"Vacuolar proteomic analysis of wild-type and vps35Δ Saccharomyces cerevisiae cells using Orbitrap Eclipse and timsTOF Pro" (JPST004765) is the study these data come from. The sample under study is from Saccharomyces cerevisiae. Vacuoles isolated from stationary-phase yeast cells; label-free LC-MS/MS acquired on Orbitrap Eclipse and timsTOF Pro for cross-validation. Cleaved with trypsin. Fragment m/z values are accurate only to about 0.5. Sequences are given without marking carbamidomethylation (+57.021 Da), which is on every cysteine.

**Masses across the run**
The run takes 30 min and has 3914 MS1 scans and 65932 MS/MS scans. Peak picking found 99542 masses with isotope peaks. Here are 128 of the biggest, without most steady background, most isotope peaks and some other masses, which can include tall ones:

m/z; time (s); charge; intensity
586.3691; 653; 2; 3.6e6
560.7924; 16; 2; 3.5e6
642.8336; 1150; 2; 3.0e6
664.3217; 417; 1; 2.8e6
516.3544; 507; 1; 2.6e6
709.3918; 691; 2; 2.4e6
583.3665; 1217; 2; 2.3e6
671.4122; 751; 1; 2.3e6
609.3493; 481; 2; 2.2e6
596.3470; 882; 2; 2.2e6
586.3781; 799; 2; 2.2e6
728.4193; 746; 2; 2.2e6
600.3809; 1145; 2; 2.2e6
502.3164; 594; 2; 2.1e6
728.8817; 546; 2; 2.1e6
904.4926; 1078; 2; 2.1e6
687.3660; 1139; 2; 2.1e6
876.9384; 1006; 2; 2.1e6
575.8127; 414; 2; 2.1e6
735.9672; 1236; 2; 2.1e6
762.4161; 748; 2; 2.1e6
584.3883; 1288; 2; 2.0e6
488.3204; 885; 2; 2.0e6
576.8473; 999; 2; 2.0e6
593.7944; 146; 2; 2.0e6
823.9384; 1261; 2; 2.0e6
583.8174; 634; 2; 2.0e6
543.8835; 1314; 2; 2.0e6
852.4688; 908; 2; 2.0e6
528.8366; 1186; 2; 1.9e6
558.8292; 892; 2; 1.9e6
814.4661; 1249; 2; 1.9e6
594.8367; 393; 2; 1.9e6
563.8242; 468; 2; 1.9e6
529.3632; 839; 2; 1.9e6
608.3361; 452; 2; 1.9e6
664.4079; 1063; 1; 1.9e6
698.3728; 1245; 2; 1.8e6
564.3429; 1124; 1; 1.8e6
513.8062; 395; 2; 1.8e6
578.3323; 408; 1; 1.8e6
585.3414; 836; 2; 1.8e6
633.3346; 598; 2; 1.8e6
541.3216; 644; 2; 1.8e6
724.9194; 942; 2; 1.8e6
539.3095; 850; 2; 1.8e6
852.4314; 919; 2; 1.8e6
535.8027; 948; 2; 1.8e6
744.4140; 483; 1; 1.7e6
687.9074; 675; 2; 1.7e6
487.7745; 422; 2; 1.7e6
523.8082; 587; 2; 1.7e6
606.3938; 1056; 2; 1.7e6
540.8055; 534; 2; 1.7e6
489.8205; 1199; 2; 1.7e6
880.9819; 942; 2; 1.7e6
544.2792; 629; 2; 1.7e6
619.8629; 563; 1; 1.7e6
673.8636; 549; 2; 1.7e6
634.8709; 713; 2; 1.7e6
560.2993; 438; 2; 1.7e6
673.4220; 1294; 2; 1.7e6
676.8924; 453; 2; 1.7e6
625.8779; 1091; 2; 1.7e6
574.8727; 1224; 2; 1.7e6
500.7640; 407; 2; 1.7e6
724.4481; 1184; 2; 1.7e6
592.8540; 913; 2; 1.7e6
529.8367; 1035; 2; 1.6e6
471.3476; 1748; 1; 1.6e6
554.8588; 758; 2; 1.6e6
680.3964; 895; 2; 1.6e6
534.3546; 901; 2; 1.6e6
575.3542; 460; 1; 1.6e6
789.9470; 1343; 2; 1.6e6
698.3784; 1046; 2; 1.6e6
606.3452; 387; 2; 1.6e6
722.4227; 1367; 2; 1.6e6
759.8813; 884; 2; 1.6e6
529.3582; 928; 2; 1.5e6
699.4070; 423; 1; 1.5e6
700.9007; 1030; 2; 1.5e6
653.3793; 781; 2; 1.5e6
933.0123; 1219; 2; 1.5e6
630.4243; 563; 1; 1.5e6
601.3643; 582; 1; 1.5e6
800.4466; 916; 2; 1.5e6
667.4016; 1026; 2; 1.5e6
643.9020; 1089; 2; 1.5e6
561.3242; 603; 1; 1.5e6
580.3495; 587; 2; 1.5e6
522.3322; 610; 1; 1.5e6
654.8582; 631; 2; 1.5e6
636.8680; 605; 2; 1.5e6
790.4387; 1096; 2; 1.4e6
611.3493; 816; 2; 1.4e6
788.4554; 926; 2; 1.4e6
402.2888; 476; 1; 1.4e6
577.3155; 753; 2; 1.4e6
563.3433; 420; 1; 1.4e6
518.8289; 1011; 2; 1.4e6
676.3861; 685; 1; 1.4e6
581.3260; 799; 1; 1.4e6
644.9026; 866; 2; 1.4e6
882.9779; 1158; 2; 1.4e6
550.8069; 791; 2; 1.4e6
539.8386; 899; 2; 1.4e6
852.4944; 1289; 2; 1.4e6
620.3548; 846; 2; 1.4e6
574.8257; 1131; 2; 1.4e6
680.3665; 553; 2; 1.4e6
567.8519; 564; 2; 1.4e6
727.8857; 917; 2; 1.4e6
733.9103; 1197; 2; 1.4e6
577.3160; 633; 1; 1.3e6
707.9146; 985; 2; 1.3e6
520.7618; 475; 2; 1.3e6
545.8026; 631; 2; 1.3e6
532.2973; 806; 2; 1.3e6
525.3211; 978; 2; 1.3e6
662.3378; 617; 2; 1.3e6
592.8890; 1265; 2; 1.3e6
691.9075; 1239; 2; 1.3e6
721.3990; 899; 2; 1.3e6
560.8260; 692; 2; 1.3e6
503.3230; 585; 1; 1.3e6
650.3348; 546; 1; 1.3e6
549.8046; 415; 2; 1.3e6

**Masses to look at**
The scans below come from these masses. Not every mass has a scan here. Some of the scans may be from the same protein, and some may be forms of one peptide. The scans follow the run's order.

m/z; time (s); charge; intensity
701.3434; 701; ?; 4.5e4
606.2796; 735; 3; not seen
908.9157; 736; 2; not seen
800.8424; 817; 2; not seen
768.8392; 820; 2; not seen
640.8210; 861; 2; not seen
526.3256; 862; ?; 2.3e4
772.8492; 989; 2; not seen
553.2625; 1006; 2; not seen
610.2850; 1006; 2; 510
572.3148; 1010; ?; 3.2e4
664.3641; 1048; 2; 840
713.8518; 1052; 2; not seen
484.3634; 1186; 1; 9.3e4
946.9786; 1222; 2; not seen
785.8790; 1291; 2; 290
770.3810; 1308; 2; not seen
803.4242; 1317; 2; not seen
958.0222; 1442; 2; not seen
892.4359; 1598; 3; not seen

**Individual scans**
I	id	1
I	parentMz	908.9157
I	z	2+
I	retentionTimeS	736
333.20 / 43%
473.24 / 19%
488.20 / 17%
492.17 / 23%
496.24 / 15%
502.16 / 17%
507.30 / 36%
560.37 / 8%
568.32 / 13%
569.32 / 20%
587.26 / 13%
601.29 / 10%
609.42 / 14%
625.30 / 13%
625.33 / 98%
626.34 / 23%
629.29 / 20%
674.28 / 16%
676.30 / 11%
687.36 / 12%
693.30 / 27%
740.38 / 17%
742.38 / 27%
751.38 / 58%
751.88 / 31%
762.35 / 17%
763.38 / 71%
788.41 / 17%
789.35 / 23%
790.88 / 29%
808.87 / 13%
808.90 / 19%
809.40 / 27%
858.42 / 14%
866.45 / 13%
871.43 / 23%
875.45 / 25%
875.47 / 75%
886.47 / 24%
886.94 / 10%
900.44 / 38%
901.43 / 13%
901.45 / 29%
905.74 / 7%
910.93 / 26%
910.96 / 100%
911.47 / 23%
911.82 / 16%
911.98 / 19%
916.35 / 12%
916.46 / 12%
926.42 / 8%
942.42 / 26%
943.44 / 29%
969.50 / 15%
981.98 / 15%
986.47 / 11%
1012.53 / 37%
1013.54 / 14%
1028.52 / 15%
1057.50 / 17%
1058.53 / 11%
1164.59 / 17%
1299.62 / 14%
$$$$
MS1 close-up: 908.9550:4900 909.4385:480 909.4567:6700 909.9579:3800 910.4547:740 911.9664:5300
Suggested sequence: SLDECSLHLHGYTER (99%)
Source protein: Vacuolar protein sorting/targeting protein VPS10 (PEP1, P32319)
Assignments:
568.32: y4
587.26: b5-18
625.33: y5
626.34: y5 M+1
674.28: b6-18
751.38: y12^2
762.35: y6
808.90: y13^2
858.42: y7-17
875.47: y7
942.42: b8
1012.53: y8
1013.54: y8 M+1
1164.59: a10

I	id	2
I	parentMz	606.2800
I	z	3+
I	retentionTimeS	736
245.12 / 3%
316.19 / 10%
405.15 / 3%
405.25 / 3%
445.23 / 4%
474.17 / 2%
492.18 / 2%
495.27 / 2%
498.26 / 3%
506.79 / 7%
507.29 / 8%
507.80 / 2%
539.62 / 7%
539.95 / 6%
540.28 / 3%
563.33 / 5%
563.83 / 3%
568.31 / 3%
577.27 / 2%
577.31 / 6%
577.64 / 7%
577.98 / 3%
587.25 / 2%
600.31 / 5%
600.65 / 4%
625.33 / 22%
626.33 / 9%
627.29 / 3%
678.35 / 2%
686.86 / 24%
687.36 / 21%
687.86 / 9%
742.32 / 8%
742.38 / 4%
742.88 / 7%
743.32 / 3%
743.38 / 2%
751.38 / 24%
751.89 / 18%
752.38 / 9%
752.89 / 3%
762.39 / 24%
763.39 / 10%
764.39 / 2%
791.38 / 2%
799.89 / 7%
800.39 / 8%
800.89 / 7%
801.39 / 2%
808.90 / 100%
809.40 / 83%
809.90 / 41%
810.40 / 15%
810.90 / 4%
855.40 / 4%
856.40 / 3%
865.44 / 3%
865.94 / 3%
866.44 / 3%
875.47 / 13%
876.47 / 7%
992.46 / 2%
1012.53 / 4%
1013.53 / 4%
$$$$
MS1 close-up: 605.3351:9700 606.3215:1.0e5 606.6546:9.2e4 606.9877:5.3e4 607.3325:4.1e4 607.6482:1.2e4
Same neutral mass as scan 1, in a different charge state and at about the same time. Shared peaks include scan 1's y4, y5, y6, y7, y8, y12^2 and y13^2.
Suggested sequence: SLDECSLHLHGYTER (99%)
Source protein: Vacuolar protein sorting/targeting protein VPS10 (PEP1, P32319)
Assignments:
316.19: b3
405.25: y3
445.23: b4
506.79: y8^2
563.33: y9^2
568.31: y4
587.25: b5-18
625.33: y5
626.33: y5 M+1
686.86: y11^2
742.32: y12-18^2
751.38: y12^2
762.39: y6
763.39: y6 M+1
808.90: y13^2
865.44: y14^2
875.47: y7
876.47: y7 M+1
1012.53: y8

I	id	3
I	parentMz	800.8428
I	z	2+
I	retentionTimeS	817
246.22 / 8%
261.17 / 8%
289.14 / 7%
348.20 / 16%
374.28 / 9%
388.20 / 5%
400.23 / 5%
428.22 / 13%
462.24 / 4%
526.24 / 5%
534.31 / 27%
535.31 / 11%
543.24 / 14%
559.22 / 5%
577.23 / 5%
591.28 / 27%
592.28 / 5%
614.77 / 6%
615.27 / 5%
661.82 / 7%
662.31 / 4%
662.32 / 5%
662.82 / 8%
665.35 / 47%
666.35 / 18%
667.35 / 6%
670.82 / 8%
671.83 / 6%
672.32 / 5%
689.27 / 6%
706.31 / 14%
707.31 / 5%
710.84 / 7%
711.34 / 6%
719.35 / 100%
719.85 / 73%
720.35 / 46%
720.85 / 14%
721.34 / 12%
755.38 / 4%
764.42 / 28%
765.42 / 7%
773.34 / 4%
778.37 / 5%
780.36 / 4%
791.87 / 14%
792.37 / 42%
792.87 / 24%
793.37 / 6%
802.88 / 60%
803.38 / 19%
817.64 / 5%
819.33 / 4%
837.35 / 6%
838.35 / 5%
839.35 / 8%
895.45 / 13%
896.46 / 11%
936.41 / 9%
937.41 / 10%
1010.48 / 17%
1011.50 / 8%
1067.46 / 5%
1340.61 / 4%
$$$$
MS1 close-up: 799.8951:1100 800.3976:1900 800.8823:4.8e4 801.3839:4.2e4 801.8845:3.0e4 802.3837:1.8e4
Suggested sequence: YPSNEDMVMCQVK (99%)
Source protein: Vacuolar protein sorting/targeting protein VPS10 (PEP1, P32319)
Assignments:
246.22: y2
261.17: b2
348.20: b3
374.28: y3
462.24: b4
534.31: y4
535.31: y4 M+1
591.28: b5
592.28: b5 M+1
665.35: y5
666.35: y5 M+1
670.82: y11^2
689.27: b6-17
706.31: b6
707.31: b6 M+1
719.35: y12^2
764.42: y6
765.42: y6 M+1
791.87: prec-18^2
819.33: b7-18
837.35: b7
895.45: y7
936.41: b8
1010.48: y8
1011.50: y8 M+1
1067.46: b9
1340.61: y11

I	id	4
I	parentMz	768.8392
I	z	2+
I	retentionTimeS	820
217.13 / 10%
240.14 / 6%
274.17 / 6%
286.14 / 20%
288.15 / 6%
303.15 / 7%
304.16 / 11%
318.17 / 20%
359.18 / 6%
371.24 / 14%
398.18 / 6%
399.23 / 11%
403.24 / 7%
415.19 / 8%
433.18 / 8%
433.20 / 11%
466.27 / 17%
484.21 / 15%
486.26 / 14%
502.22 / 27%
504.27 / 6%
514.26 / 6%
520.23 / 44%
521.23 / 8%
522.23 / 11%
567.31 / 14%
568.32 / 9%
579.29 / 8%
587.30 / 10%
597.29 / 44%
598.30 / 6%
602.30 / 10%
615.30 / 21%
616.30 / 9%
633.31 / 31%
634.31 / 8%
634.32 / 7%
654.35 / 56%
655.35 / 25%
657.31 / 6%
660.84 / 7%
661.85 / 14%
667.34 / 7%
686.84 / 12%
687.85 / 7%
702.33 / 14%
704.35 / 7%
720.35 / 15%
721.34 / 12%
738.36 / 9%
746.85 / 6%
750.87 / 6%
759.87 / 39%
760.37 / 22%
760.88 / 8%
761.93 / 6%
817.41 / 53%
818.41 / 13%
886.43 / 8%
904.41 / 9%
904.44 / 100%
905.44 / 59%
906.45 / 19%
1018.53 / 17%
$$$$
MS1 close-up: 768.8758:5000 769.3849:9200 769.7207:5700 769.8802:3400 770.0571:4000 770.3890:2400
Suggested sequence: SETDSISYSTDFGK (99%)
Source protein: Vacuolar protein sorting/targeting protein VPS10 (PEP1, P32319)
Assignments:
217.13: b2
318.17: b3
415.19: b4-18
433.20: b4
466.27: y4
502.22: b5-18
520.23: b5
521.23: b5 M+1
567.31: y5
615.30: b6-18
616.30: b6-18 M+1
633.31: b6
634.31: b6 M+1
654.35: y6
655.35: y6 M+1
660.84: y12^2
702.33: b7-18
720.35: b7
759.87: prec-18^2
817.41: y7
818.41: y7 M+1
886.43: y8-18
904.44: y8
905.44: y8 M+1

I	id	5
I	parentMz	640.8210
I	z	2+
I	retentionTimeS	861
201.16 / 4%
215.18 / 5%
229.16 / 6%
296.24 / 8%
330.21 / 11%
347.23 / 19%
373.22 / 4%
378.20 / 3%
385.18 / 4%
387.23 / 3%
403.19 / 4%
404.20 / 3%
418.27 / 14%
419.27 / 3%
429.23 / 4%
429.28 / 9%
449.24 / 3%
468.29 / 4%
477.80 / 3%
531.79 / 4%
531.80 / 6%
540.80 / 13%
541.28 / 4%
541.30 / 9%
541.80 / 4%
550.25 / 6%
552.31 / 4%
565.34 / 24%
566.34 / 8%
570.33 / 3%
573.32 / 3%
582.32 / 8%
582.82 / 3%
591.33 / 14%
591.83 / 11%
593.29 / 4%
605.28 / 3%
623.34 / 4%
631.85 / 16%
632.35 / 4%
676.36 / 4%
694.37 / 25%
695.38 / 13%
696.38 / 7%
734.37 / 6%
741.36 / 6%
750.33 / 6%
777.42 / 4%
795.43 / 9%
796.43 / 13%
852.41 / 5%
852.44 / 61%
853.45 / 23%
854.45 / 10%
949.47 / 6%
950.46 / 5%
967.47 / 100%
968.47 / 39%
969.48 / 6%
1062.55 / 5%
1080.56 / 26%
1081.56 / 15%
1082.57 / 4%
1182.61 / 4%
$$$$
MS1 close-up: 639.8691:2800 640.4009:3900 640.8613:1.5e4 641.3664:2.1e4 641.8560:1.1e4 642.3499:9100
Suggested sequence: VTIDGTEFAEAK (99%)
Source protein: Vacuolar protein sorting/targeting protein VPS10 (PEP1, P32319) (or a close relative)
Assignments:
296.24: b3-18
330.21: y3-17
347.23: y3
418.27: y4
419.27: y4 M+1
429.28: b4
468.29: b5-18
540.80: y10^2
565.34: y5
566.34: y5 M+1
582.32: y11-18^2
591.33: y11^2
631.85: prec-18^2
676.36: y6-18
694.37: y6
695.38: y6 M+1
777.42: y7-18
795.43: y7
852.44: y8
853.45: y8 M+1
949.47: y9-18
967.47: y9
968.47: y9 M+1
1062.55: y10-18
1080.56: y10
1081.56: y10 M+1

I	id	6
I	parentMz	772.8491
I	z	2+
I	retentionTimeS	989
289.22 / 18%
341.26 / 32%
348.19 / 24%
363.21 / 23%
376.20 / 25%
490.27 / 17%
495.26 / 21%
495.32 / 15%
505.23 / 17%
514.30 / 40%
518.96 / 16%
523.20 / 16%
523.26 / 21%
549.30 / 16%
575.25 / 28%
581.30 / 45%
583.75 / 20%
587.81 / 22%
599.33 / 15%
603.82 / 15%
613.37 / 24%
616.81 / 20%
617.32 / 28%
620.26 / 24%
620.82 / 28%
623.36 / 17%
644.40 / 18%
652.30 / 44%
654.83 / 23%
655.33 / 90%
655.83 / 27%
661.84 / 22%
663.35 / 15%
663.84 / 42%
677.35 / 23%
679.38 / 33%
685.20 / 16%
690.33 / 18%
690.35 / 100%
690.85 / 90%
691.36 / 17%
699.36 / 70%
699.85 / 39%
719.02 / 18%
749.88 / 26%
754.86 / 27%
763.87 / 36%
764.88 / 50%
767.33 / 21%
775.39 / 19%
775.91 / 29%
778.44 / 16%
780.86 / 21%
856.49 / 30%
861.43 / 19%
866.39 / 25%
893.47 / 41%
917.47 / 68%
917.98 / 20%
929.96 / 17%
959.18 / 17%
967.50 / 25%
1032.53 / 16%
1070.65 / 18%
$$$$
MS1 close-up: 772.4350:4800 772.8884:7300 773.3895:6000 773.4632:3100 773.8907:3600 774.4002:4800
Suggested sequence: FPYDEDVGKQEAF (99%)
Source protein: Vacuolar protein sorting/targeting protein VPS10 (PEP1, P32319)
Assignments:
348.19: y3-18
495.26: a4
505.23: b4-18
523.26: b4
652.30: b5
679.38: y6
690.35: b12^2 or y12-18^2
699.36: y12^2
763.87: prec-18^2
767.33: b6
778.44: y7
866.39: b7
893.47: y8

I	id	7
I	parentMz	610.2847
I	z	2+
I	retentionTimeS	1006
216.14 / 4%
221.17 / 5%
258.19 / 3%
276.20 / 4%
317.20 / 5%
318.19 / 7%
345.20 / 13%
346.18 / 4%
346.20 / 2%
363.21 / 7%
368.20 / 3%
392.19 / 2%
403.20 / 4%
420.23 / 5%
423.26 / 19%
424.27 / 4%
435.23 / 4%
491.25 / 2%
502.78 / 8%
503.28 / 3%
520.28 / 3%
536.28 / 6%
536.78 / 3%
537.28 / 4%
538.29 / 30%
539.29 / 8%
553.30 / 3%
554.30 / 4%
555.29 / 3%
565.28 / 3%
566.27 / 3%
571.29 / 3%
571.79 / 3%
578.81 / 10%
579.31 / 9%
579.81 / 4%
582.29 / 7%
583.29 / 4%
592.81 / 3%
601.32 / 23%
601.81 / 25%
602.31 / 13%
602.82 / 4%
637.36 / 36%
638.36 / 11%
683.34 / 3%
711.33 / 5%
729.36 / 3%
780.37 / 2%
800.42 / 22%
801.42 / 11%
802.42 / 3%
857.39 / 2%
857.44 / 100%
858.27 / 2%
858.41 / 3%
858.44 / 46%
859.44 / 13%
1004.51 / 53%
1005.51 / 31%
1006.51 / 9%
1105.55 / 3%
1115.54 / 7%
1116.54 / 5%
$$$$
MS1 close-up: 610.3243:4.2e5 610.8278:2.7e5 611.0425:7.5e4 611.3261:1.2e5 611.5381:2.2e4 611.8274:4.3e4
Suggested sequence: NTFGYVDFEK (99%)
Source protein: Vacuolar protein sorting/targeting protein VPS10 (PEP1, P32319) (or a close relative)
Assignments:
216.14: b2
258.19: y2-18
276.20: y2
345.20: b3-18
363.21: b3
392.19: a4
403.20: b4-17
420.23: b4
423.26: y3
424.27: y3 M+1
502.78: y8^2
520.28: y4-18
538.29: y4
539.29: y4 M+1
553.30: y9^2
565.28: b5-18
566.27: b5-17
583.29: b5
601.32: prec-18^2
637.36: y5
638.36: y5 M+1
780.37: b7-17
800.42: y6
801.42: y6 M+1
857.44: y7
858.27: y7 M+1
1004.51: y8
1005.51: y8 M+1
1105.55: y9

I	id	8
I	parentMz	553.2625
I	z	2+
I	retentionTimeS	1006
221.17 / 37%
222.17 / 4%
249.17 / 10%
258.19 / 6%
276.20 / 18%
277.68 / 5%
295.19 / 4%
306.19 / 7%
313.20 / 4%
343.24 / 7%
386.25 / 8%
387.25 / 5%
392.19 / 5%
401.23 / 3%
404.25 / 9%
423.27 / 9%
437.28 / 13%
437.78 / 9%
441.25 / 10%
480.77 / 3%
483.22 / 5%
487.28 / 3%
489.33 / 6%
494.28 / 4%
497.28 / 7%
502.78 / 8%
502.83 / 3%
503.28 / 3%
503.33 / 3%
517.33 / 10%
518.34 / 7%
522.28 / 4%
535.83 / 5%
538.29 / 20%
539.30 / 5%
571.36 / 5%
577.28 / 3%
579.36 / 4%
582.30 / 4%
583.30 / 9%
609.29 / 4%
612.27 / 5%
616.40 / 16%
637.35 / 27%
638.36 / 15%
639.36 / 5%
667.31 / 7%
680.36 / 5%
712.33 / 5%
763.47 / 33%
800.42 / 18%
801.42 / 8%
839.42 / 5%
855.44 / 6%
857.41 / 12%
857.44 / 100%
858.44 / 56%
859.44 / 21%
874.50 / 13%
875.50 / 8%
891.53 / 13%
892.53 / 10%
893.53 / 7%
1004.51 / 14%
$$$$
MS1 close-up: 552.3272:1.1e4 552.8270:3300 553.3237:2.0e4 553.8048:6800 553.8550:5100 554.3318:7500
Compared with scan 7, the neutral mass is about 114.04 Da lighter. The peaks in common include scan 7's y2, y3, y4, y5, y6, y7, y8 and y8^2. Shifted by that mass: that scan's b3 to 249.17 (b2 here), b4 to 306.19 (b3 here).
Suggested sequence: TFGYVDFEK (99%)
Source protein: Vacuolar protein sorting/targeting protein VPS10 (PEP1, P32319) (or a close relative)
Assignments:
221.17: a2
249.17: b2
258.19: y2-18
276.20: y2
306.19: b3
423.27: y3
441.25: a4
502.78: y8^2
538.29: y4
539.30: y4 M+1
637.35: y5
800.42: y6
801.42: y6 M+1
839.42: y7-18
857.44: y7
858.44: y7 M+1
1004.51: y8

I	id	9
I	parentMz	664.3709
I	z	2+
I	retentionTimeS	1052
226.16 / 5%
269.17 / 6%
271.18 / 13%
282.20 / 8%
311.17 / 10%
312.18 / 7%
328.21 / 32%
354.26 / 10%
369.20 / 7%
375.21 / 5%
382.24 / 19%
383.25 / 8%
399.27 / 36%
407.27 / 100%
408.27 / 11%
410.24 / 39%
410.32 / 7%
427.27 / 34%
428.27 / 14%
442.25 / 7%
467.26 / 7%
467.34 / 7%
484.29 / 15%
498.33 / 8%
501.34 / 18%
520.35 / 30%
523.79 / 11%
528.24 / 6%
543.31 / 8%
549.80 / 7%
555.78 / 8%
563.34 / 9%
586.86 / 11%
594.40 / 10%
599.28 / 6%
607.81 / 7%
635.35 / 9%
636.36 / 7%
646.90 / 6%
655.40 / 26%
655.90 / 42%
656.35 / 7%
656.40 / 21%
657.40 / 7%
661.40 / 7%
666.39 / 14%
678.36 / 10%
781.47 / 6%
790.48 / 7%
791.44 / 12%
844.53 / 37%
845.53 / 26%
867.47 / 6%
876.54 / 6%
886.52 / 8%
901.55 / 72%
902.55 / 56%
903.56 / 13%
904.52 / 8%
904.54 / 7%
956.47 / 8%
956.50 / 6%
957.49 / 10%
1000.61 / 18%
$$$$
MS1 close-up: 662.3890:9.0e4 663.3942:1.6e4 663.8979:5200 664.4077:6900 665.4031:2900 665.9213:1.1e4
Suggested sequence: GVGNVGPNLLPYK (99%)
Source protein: Vacuolar protein sorting/targeting protein VPS10 (PEP1, P32319)
Assignments:
311.17: b4-17
328.21: b4
399.27: a5
407.27: y3
408.27: y3 M+1
410.24: b5-17
427.27: b5
428.27: b5 M+1
467.34: b6-17
484.29: b6
520.35: y4
563.34: b7-18
655.40: prec-18^2
678.36: b8-17
790.48: b9-18
791.44: b9-17
844.53: y7
901.55: y8
1000.61: y9 or b11-18

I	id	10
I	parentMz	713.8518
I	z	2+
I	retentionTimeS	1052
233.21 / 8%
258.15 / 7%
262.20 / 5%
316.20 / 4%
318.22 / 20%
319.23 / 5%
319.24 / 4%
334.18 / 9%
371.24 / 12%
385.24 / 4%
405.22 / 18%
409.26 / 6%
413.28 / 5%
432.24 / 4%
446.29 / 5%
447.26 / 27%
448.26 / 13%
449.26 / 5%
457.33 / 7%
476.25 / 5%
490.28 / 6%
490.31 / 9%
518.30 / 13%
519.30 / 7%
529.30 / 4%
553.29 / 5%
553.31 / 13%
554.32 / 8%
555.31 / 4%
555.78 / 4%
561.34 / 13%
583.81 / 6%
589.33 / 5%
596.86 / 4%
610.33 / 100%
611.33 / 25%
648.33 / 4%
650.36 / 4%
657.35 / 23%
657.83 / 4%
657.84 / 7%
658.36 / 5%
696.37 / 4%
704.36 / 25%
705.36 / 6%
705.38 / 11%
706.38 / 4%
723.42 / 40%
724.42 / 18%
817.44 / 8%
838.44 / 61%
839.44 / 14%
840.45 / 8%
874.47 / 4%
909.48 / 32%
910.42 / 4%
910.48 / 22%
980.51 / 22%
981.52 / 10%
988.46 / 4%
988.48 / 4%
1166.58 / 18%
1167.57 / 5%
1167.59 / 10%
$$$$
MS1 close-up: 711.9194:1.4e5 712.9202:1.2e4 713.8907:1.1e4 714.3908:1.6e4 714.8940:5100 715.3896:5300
Suggested sequence: LFGEAADIGGSSFR (99%)
Source protein: Vacuolar protein sorting/targeting protein VPS10 (PEP1, P32319)
Assignments:
233.21: a2
318.22: b3
409.26: y3
447.26: b4
490.31: a5
518.30: b5
553.31: y5
561.34: a6
583.81: y12^2
589.33: b6
610.33: y6
611.33: y6 M+1
657.35: y13^2
704.36: b7
723.42: y7
724.42: y7 M+1
817.44: b8
838.44: y8
839.44: y8 M+1
874.47: b9
909.48: y9
910.42: y9 M+1
980.51: y10
981.52: y10 M+1
1166.58: y12
1167.57: y12 M+1

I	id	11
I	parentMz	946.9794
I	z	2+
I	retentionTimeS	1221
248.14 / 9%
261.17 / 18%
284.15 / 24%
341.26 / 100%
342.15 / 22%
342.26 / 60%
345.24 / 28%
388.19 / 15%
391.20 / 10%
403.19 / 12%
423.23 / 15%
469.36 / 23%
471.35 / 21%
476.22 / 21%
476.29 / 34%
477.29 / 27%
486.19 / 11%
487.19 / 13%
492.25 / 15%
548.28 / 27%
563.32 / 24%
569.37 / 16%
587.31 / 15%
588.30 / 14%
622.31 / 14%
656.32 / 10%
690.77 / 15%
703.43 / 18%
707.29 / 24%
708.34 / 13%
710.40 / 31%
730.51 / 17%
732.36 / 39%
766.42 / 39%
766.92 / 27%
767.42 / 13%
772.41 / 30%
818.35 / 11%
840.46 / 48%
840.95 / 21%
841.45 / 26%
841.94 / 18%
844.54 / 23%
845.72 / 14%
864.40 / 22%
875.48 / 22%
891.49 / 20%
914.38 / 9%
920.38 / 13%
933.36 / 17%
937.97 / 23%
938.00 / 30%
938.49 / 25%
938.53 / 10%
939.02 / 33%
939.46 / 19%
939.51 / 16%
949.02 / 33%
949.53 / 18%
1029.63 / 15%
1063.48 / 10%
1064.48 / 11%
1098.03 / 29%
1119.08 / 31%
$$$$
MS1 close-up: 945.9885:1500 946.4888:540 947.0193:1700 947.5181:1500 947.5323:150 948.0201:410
Suggested sequence: ITFNEGSDWNFLKPPK (90%)
Source protein: Vacuolar protein sorting/targeting protein VPS10 (PEP1, P32319)
Assignments:
341.26: y3
469.36: y4
476.29: b4
587.31: b5-18
732.36: b7-17
766.42: y13^2
864.40: b8
938.00: prec-18^2
1029.63: y8

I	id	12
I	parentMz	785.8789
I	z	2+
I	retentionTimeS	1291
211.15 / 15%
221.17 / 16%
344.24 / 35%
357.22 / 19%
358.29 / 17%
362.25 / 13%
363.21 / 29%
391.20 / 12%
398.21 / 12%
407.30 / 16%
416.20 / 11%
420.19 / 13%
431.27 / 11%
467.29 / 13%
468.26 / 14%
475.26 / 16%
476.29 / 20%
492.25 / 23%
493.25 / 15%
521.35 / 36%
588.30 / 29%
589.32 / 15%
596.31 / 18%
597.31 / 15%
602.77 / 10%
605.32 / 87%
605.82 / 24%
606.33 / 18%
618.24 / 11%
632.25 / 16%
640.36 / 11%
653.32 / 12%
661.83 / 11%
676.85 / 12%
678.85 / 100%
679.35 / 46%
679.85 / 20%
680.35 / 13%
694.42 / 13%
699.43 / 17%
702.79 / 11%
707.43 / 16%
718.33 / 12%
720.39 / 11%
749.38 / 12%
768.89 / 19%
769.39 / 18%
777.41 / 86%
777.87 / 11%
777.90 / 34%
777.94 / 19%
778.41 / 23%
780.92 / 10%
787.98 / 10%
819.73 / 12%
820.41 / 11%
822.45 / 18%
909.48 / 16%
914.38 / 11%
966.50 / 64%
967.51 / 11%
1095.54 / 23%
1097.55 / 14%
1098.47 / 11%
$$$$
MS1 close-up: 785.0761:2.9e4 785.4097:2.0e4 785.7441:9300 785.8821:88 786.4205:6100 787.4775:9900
Suggested sequence: ITFNEGSDWNFLK (99%)
Source protein: Vacuolar protein sorting/targeting protein VPS10 (PEP1, P32319)
Assignments:
344.24: b3-18
362.25: b3
407.30: y3
476.29: b4
521.35: y4
588.30: b5-17
605.32: b5
678.85: y11^2
707.43: y5
749.38: b7
822.45: y6
909.48: y7
966.50: y8
967.51: y8 M+1
1095.54: y9

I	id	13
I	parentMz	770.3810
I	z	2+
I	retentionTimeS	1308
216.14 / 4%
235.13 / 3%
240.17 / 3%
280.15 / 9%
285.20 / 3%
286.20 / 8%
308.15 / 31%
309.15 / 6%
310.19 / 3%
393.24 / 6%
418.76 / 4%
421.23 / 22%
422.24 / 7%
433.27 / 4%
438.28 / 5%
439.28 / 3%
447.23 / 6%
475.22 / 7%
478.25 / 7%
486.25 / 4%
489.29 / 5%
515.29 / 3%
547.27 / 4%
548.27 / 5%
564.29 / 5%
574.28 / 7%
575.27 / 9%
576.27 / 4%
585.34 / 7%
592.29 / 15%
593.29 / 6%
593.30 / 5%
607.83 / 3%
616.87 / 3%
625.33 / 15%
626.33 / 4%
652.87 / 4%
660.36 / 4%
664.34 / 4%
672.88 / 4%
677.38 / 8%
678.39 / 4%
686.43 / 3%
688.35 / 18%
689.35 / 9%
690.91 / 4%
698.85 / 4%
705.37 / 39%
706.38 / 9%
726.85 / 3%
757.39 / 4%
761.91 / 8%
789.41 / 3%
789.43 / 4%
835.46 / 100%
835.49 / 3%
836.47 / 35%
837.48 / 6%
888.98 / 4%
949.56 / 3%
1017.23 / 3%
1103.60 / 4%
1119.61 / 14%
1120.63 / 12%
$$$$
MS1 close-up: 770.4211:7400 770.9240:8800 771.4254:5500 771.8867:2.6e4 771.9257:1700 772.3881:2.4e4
Suggested sequence: CFIGNIPLSEFSR (99%)
Source protein: Vacuolar protein sorting/targeting protein VPS10 (PEP1, P32319) (or a close relative)
Assignments:
280.15: a2
308.15: b2
393.24: a3
421.23: b3
422.24: b3 M+1
478.25: b4
564.29: a5
574.28: b5-18
575.27: b5-17
576.27: b5-17 M+1
592.29: b5
593.29: b5 M+1
616.87: y11^2
625.33: y5
626.33: y5 M+1
677.38: a6
688.35: b6-17
689.35: b6-17 M+1
705.37: b6
706.38: b6 M+1
835.46: y7
1103.60: a10
1119.61: y10
1120.63: y10 M+1

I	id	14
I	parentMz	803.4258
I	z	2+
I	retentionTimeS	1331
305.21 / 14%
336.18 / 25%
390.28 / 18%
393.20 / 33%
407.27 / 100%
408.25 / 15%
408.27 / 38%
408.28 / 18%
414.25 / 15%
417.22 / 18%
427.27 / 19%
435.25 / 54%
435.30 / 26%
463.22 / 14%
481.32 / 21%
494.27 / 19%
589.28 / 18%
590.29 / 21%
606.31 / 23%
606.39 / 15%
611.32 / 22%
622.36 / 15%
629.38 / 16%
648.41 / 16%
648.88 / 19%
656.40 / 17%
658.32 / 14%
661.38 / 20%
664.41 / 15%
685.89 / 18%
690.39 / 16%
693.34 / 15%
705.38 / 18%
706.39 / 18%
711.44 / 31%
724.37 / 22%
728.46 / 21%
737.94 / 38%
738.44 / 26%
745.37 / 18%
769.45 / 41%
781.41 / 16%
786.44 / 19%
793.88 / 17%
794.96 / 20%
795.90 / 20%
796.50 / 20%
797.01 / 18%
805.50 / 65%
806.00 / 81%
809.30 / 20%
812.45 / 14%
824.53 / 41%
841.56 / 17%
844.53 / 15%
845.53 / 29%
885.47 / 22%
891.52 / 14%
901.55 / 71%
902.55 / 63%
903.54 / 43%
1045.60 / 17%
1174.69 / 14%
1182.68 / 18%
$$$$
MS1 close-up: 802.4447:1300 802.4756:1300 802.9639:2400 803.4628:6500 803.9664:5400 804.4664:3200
Relative to scan 9, this peptide measures about 278.11 Da heavier. The peaks in common include that scan's y3, y7 and y8. Shifted by that mass: that scan's b4 to 606.31 (b6 here), b5 to 705.38 (b7 here).
Suggested sequence: MFGVGNVGPNLLPYK (99%)
Source protein: Vacuolar protein sorting/targeting protein VPS10 (PEP1, P32319)
Assignments:
336.18: b3
390.28: y3-17
407.27: y3
408.25: y3 M+1
417.22: b4-18
435.25: b4
589.28: b6-17
606.31: b6
664.41: y13^2
705.38: b7
737.94: y14^2
745.37: b8-17
844.53: y7
901.55: y8
1182.68: b12-17

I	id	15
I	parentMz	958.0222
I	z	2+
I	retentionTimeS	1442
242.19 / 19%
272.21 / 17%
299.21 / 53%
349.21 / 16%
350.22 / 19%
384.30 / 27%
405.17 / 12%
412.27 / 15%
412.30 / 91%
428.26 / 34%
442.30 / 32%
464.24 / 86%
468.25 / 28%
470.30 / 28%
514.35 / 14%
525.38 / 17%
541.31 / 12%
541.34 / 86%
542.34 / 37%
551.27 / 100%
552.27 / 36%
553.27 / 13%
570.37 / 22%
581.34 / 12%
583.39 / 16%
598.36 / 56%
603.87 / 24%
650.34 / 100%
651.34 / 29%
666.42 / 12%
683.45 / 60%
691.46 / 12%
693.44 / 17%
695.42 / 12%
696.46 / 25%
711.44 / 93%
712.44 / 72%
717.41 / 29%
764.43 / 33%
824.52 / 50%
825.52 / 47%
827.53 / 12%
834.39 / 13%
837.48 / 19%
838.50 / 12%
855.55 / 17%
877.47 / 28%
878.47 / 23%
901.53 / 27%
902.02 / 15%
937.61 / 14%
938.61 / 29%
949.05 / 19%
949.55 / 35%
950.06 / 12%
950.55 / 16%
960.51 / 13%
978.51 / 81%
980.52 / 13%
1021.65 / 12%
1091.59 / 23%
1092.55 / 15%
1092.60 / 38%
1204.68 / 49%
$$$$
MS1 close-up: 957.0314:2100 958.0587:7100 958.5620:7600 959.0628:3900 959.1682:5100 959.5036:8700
Suggested sequence: IQGLEGIILTNIVSN[+0.9840]SDK (95%)
Source protein: Vacuolar protein sorting/targeting protein VPS10 (PEP1, P32319)
Assignments:
242.19: b2
299.21: b3
349.21: y3
384.30: a4
412.30: b4
464.24: y4
541.34: b5
542.34: b5 M+1
551.27: y5
552.27: y5 M+1
570.37: a6
581.34: b6-17
598.36: b6
650.34: y6
651.34: y6 M+1
683.45: a7
693.44: b7-18
711.44: b7
824.52: b8
837.48: y16^2
877.47: y8
901.53: y17^2
937.61: b9
949.05: prec-18^2
960.51: y9-18
978.51: y9
1021.65: b10-17
1091.59: y10
1092.55: y10 M+1
1204.68: y11

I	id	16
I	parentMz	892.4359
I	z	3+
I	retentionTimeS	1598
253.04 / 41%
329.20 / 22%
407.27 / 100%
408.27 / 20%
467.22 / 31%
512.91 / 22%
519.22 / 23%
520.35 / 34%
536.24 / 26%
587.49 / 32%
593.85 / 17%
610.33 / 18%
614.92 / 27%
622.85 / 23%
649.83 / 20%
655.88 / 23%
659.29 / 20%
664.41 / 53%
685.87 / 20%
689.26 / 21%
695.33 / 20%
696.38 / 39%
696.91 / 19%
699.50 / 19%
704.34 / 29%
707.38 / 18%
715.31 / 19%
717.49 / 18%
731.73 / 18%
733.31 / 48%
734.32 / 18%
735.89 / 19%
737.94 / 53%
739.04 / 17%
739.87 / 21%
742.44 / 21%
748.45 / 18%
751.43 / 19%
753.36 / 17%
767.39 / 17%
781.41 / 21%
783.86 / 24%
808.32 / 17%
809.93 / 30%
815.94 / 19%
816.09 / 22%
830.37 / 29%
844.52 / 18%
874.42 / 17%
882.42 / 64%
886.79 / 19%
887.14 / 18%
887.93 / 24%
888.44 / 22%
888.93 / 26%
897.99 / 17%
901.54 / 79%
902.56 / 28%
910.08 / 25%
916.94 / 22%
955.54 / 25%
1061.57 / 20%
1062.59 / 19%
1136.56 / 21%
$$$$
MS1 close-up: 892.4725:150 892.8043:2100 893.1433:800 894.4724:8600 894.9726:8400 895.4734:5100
Against scan 14, this peptide measures about 1069.45 Da heavier. The peaks in common include scan 14's y3, y7, y8, y13^2 and y14^2.
Suggested sequence: DTYSSGSALGMMFGVGNVGPNLLPYK (90%)
Source protein: Vacuolar protein sorting/targeting protein VPS10 (PEP1, P32319)
Assignments:
407.27: y3
408.27: y3 M+1
467.22: b4
520.35: y4
536.24: b5-18
664.41: y13^2
737.94: y14^2
781.41: b16^2
844.52: y7
882.42: b9
886.79: prec-18^3
887.93: b18^2
901.54: y8
902.56: y8 M+1
1061.57: y21^2

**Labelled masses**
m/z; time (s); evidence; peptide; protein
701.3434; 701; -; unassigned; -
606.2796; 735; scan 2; SLDECSLHLHGYTER; PEP1
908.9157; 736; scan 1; SLDECSLHLHGYTER; PEP1
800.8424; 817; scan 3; YPSNEDMVMCQVK; PEP1
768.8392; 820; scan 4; SETDSISYSTDFGK; PEP1
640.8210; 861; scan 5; VTIDGTEFAEAK; PEP1 (or a close relative)
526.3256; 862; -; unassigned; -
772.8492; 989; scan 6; FPYDEDVGKQEAF; PEP1
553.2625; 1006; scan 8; TFGYVDFEK; PEP1 (or a close relative)
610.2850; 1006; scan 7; NTFGYVDFEK; PEP1 (or a close relative)
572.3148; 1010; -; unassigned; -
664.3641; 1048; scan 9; GVGNVGPNLLPYK; PEP1
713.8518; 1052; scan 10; LFGEAADIGGSSFR; PEP1
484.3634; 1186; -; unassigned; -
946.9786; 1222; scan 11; ITFNEGSDWNFLKPPK; PEP1
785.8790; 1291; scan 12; ITFNEGSDWNFLK; PEP1
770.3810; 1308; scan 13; CFIGNIPLSEFSR; PEP1 (or a close relative)
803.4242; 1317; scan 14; MFGVGNVGPNLLPYK; PEP1
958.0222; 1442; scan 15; IQGLEGIILTNIVSN[+0.9840]SDK; PEP1
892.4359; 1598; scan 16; DTYSSGSALGMMFGVGNVGPNLLPYK; PEP1

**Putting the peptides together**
- Scans 1, 2, 3, 4, 5, 6, 7, 8, 9, 10, 11, 12, 13, 14, 15 and 16: 15 peptides of Vacuolar protein sorting/targeting protein VPS10 (PEP1, P32319). These scans cover residues 889-901, 953-977, 1024-1051, 1065-1080, 1094-1108, 1113-1138, 1178-1191, 1221-1234 and 1287-1299 of its 1579 residues. 4 of the peptides could also come from a close relative.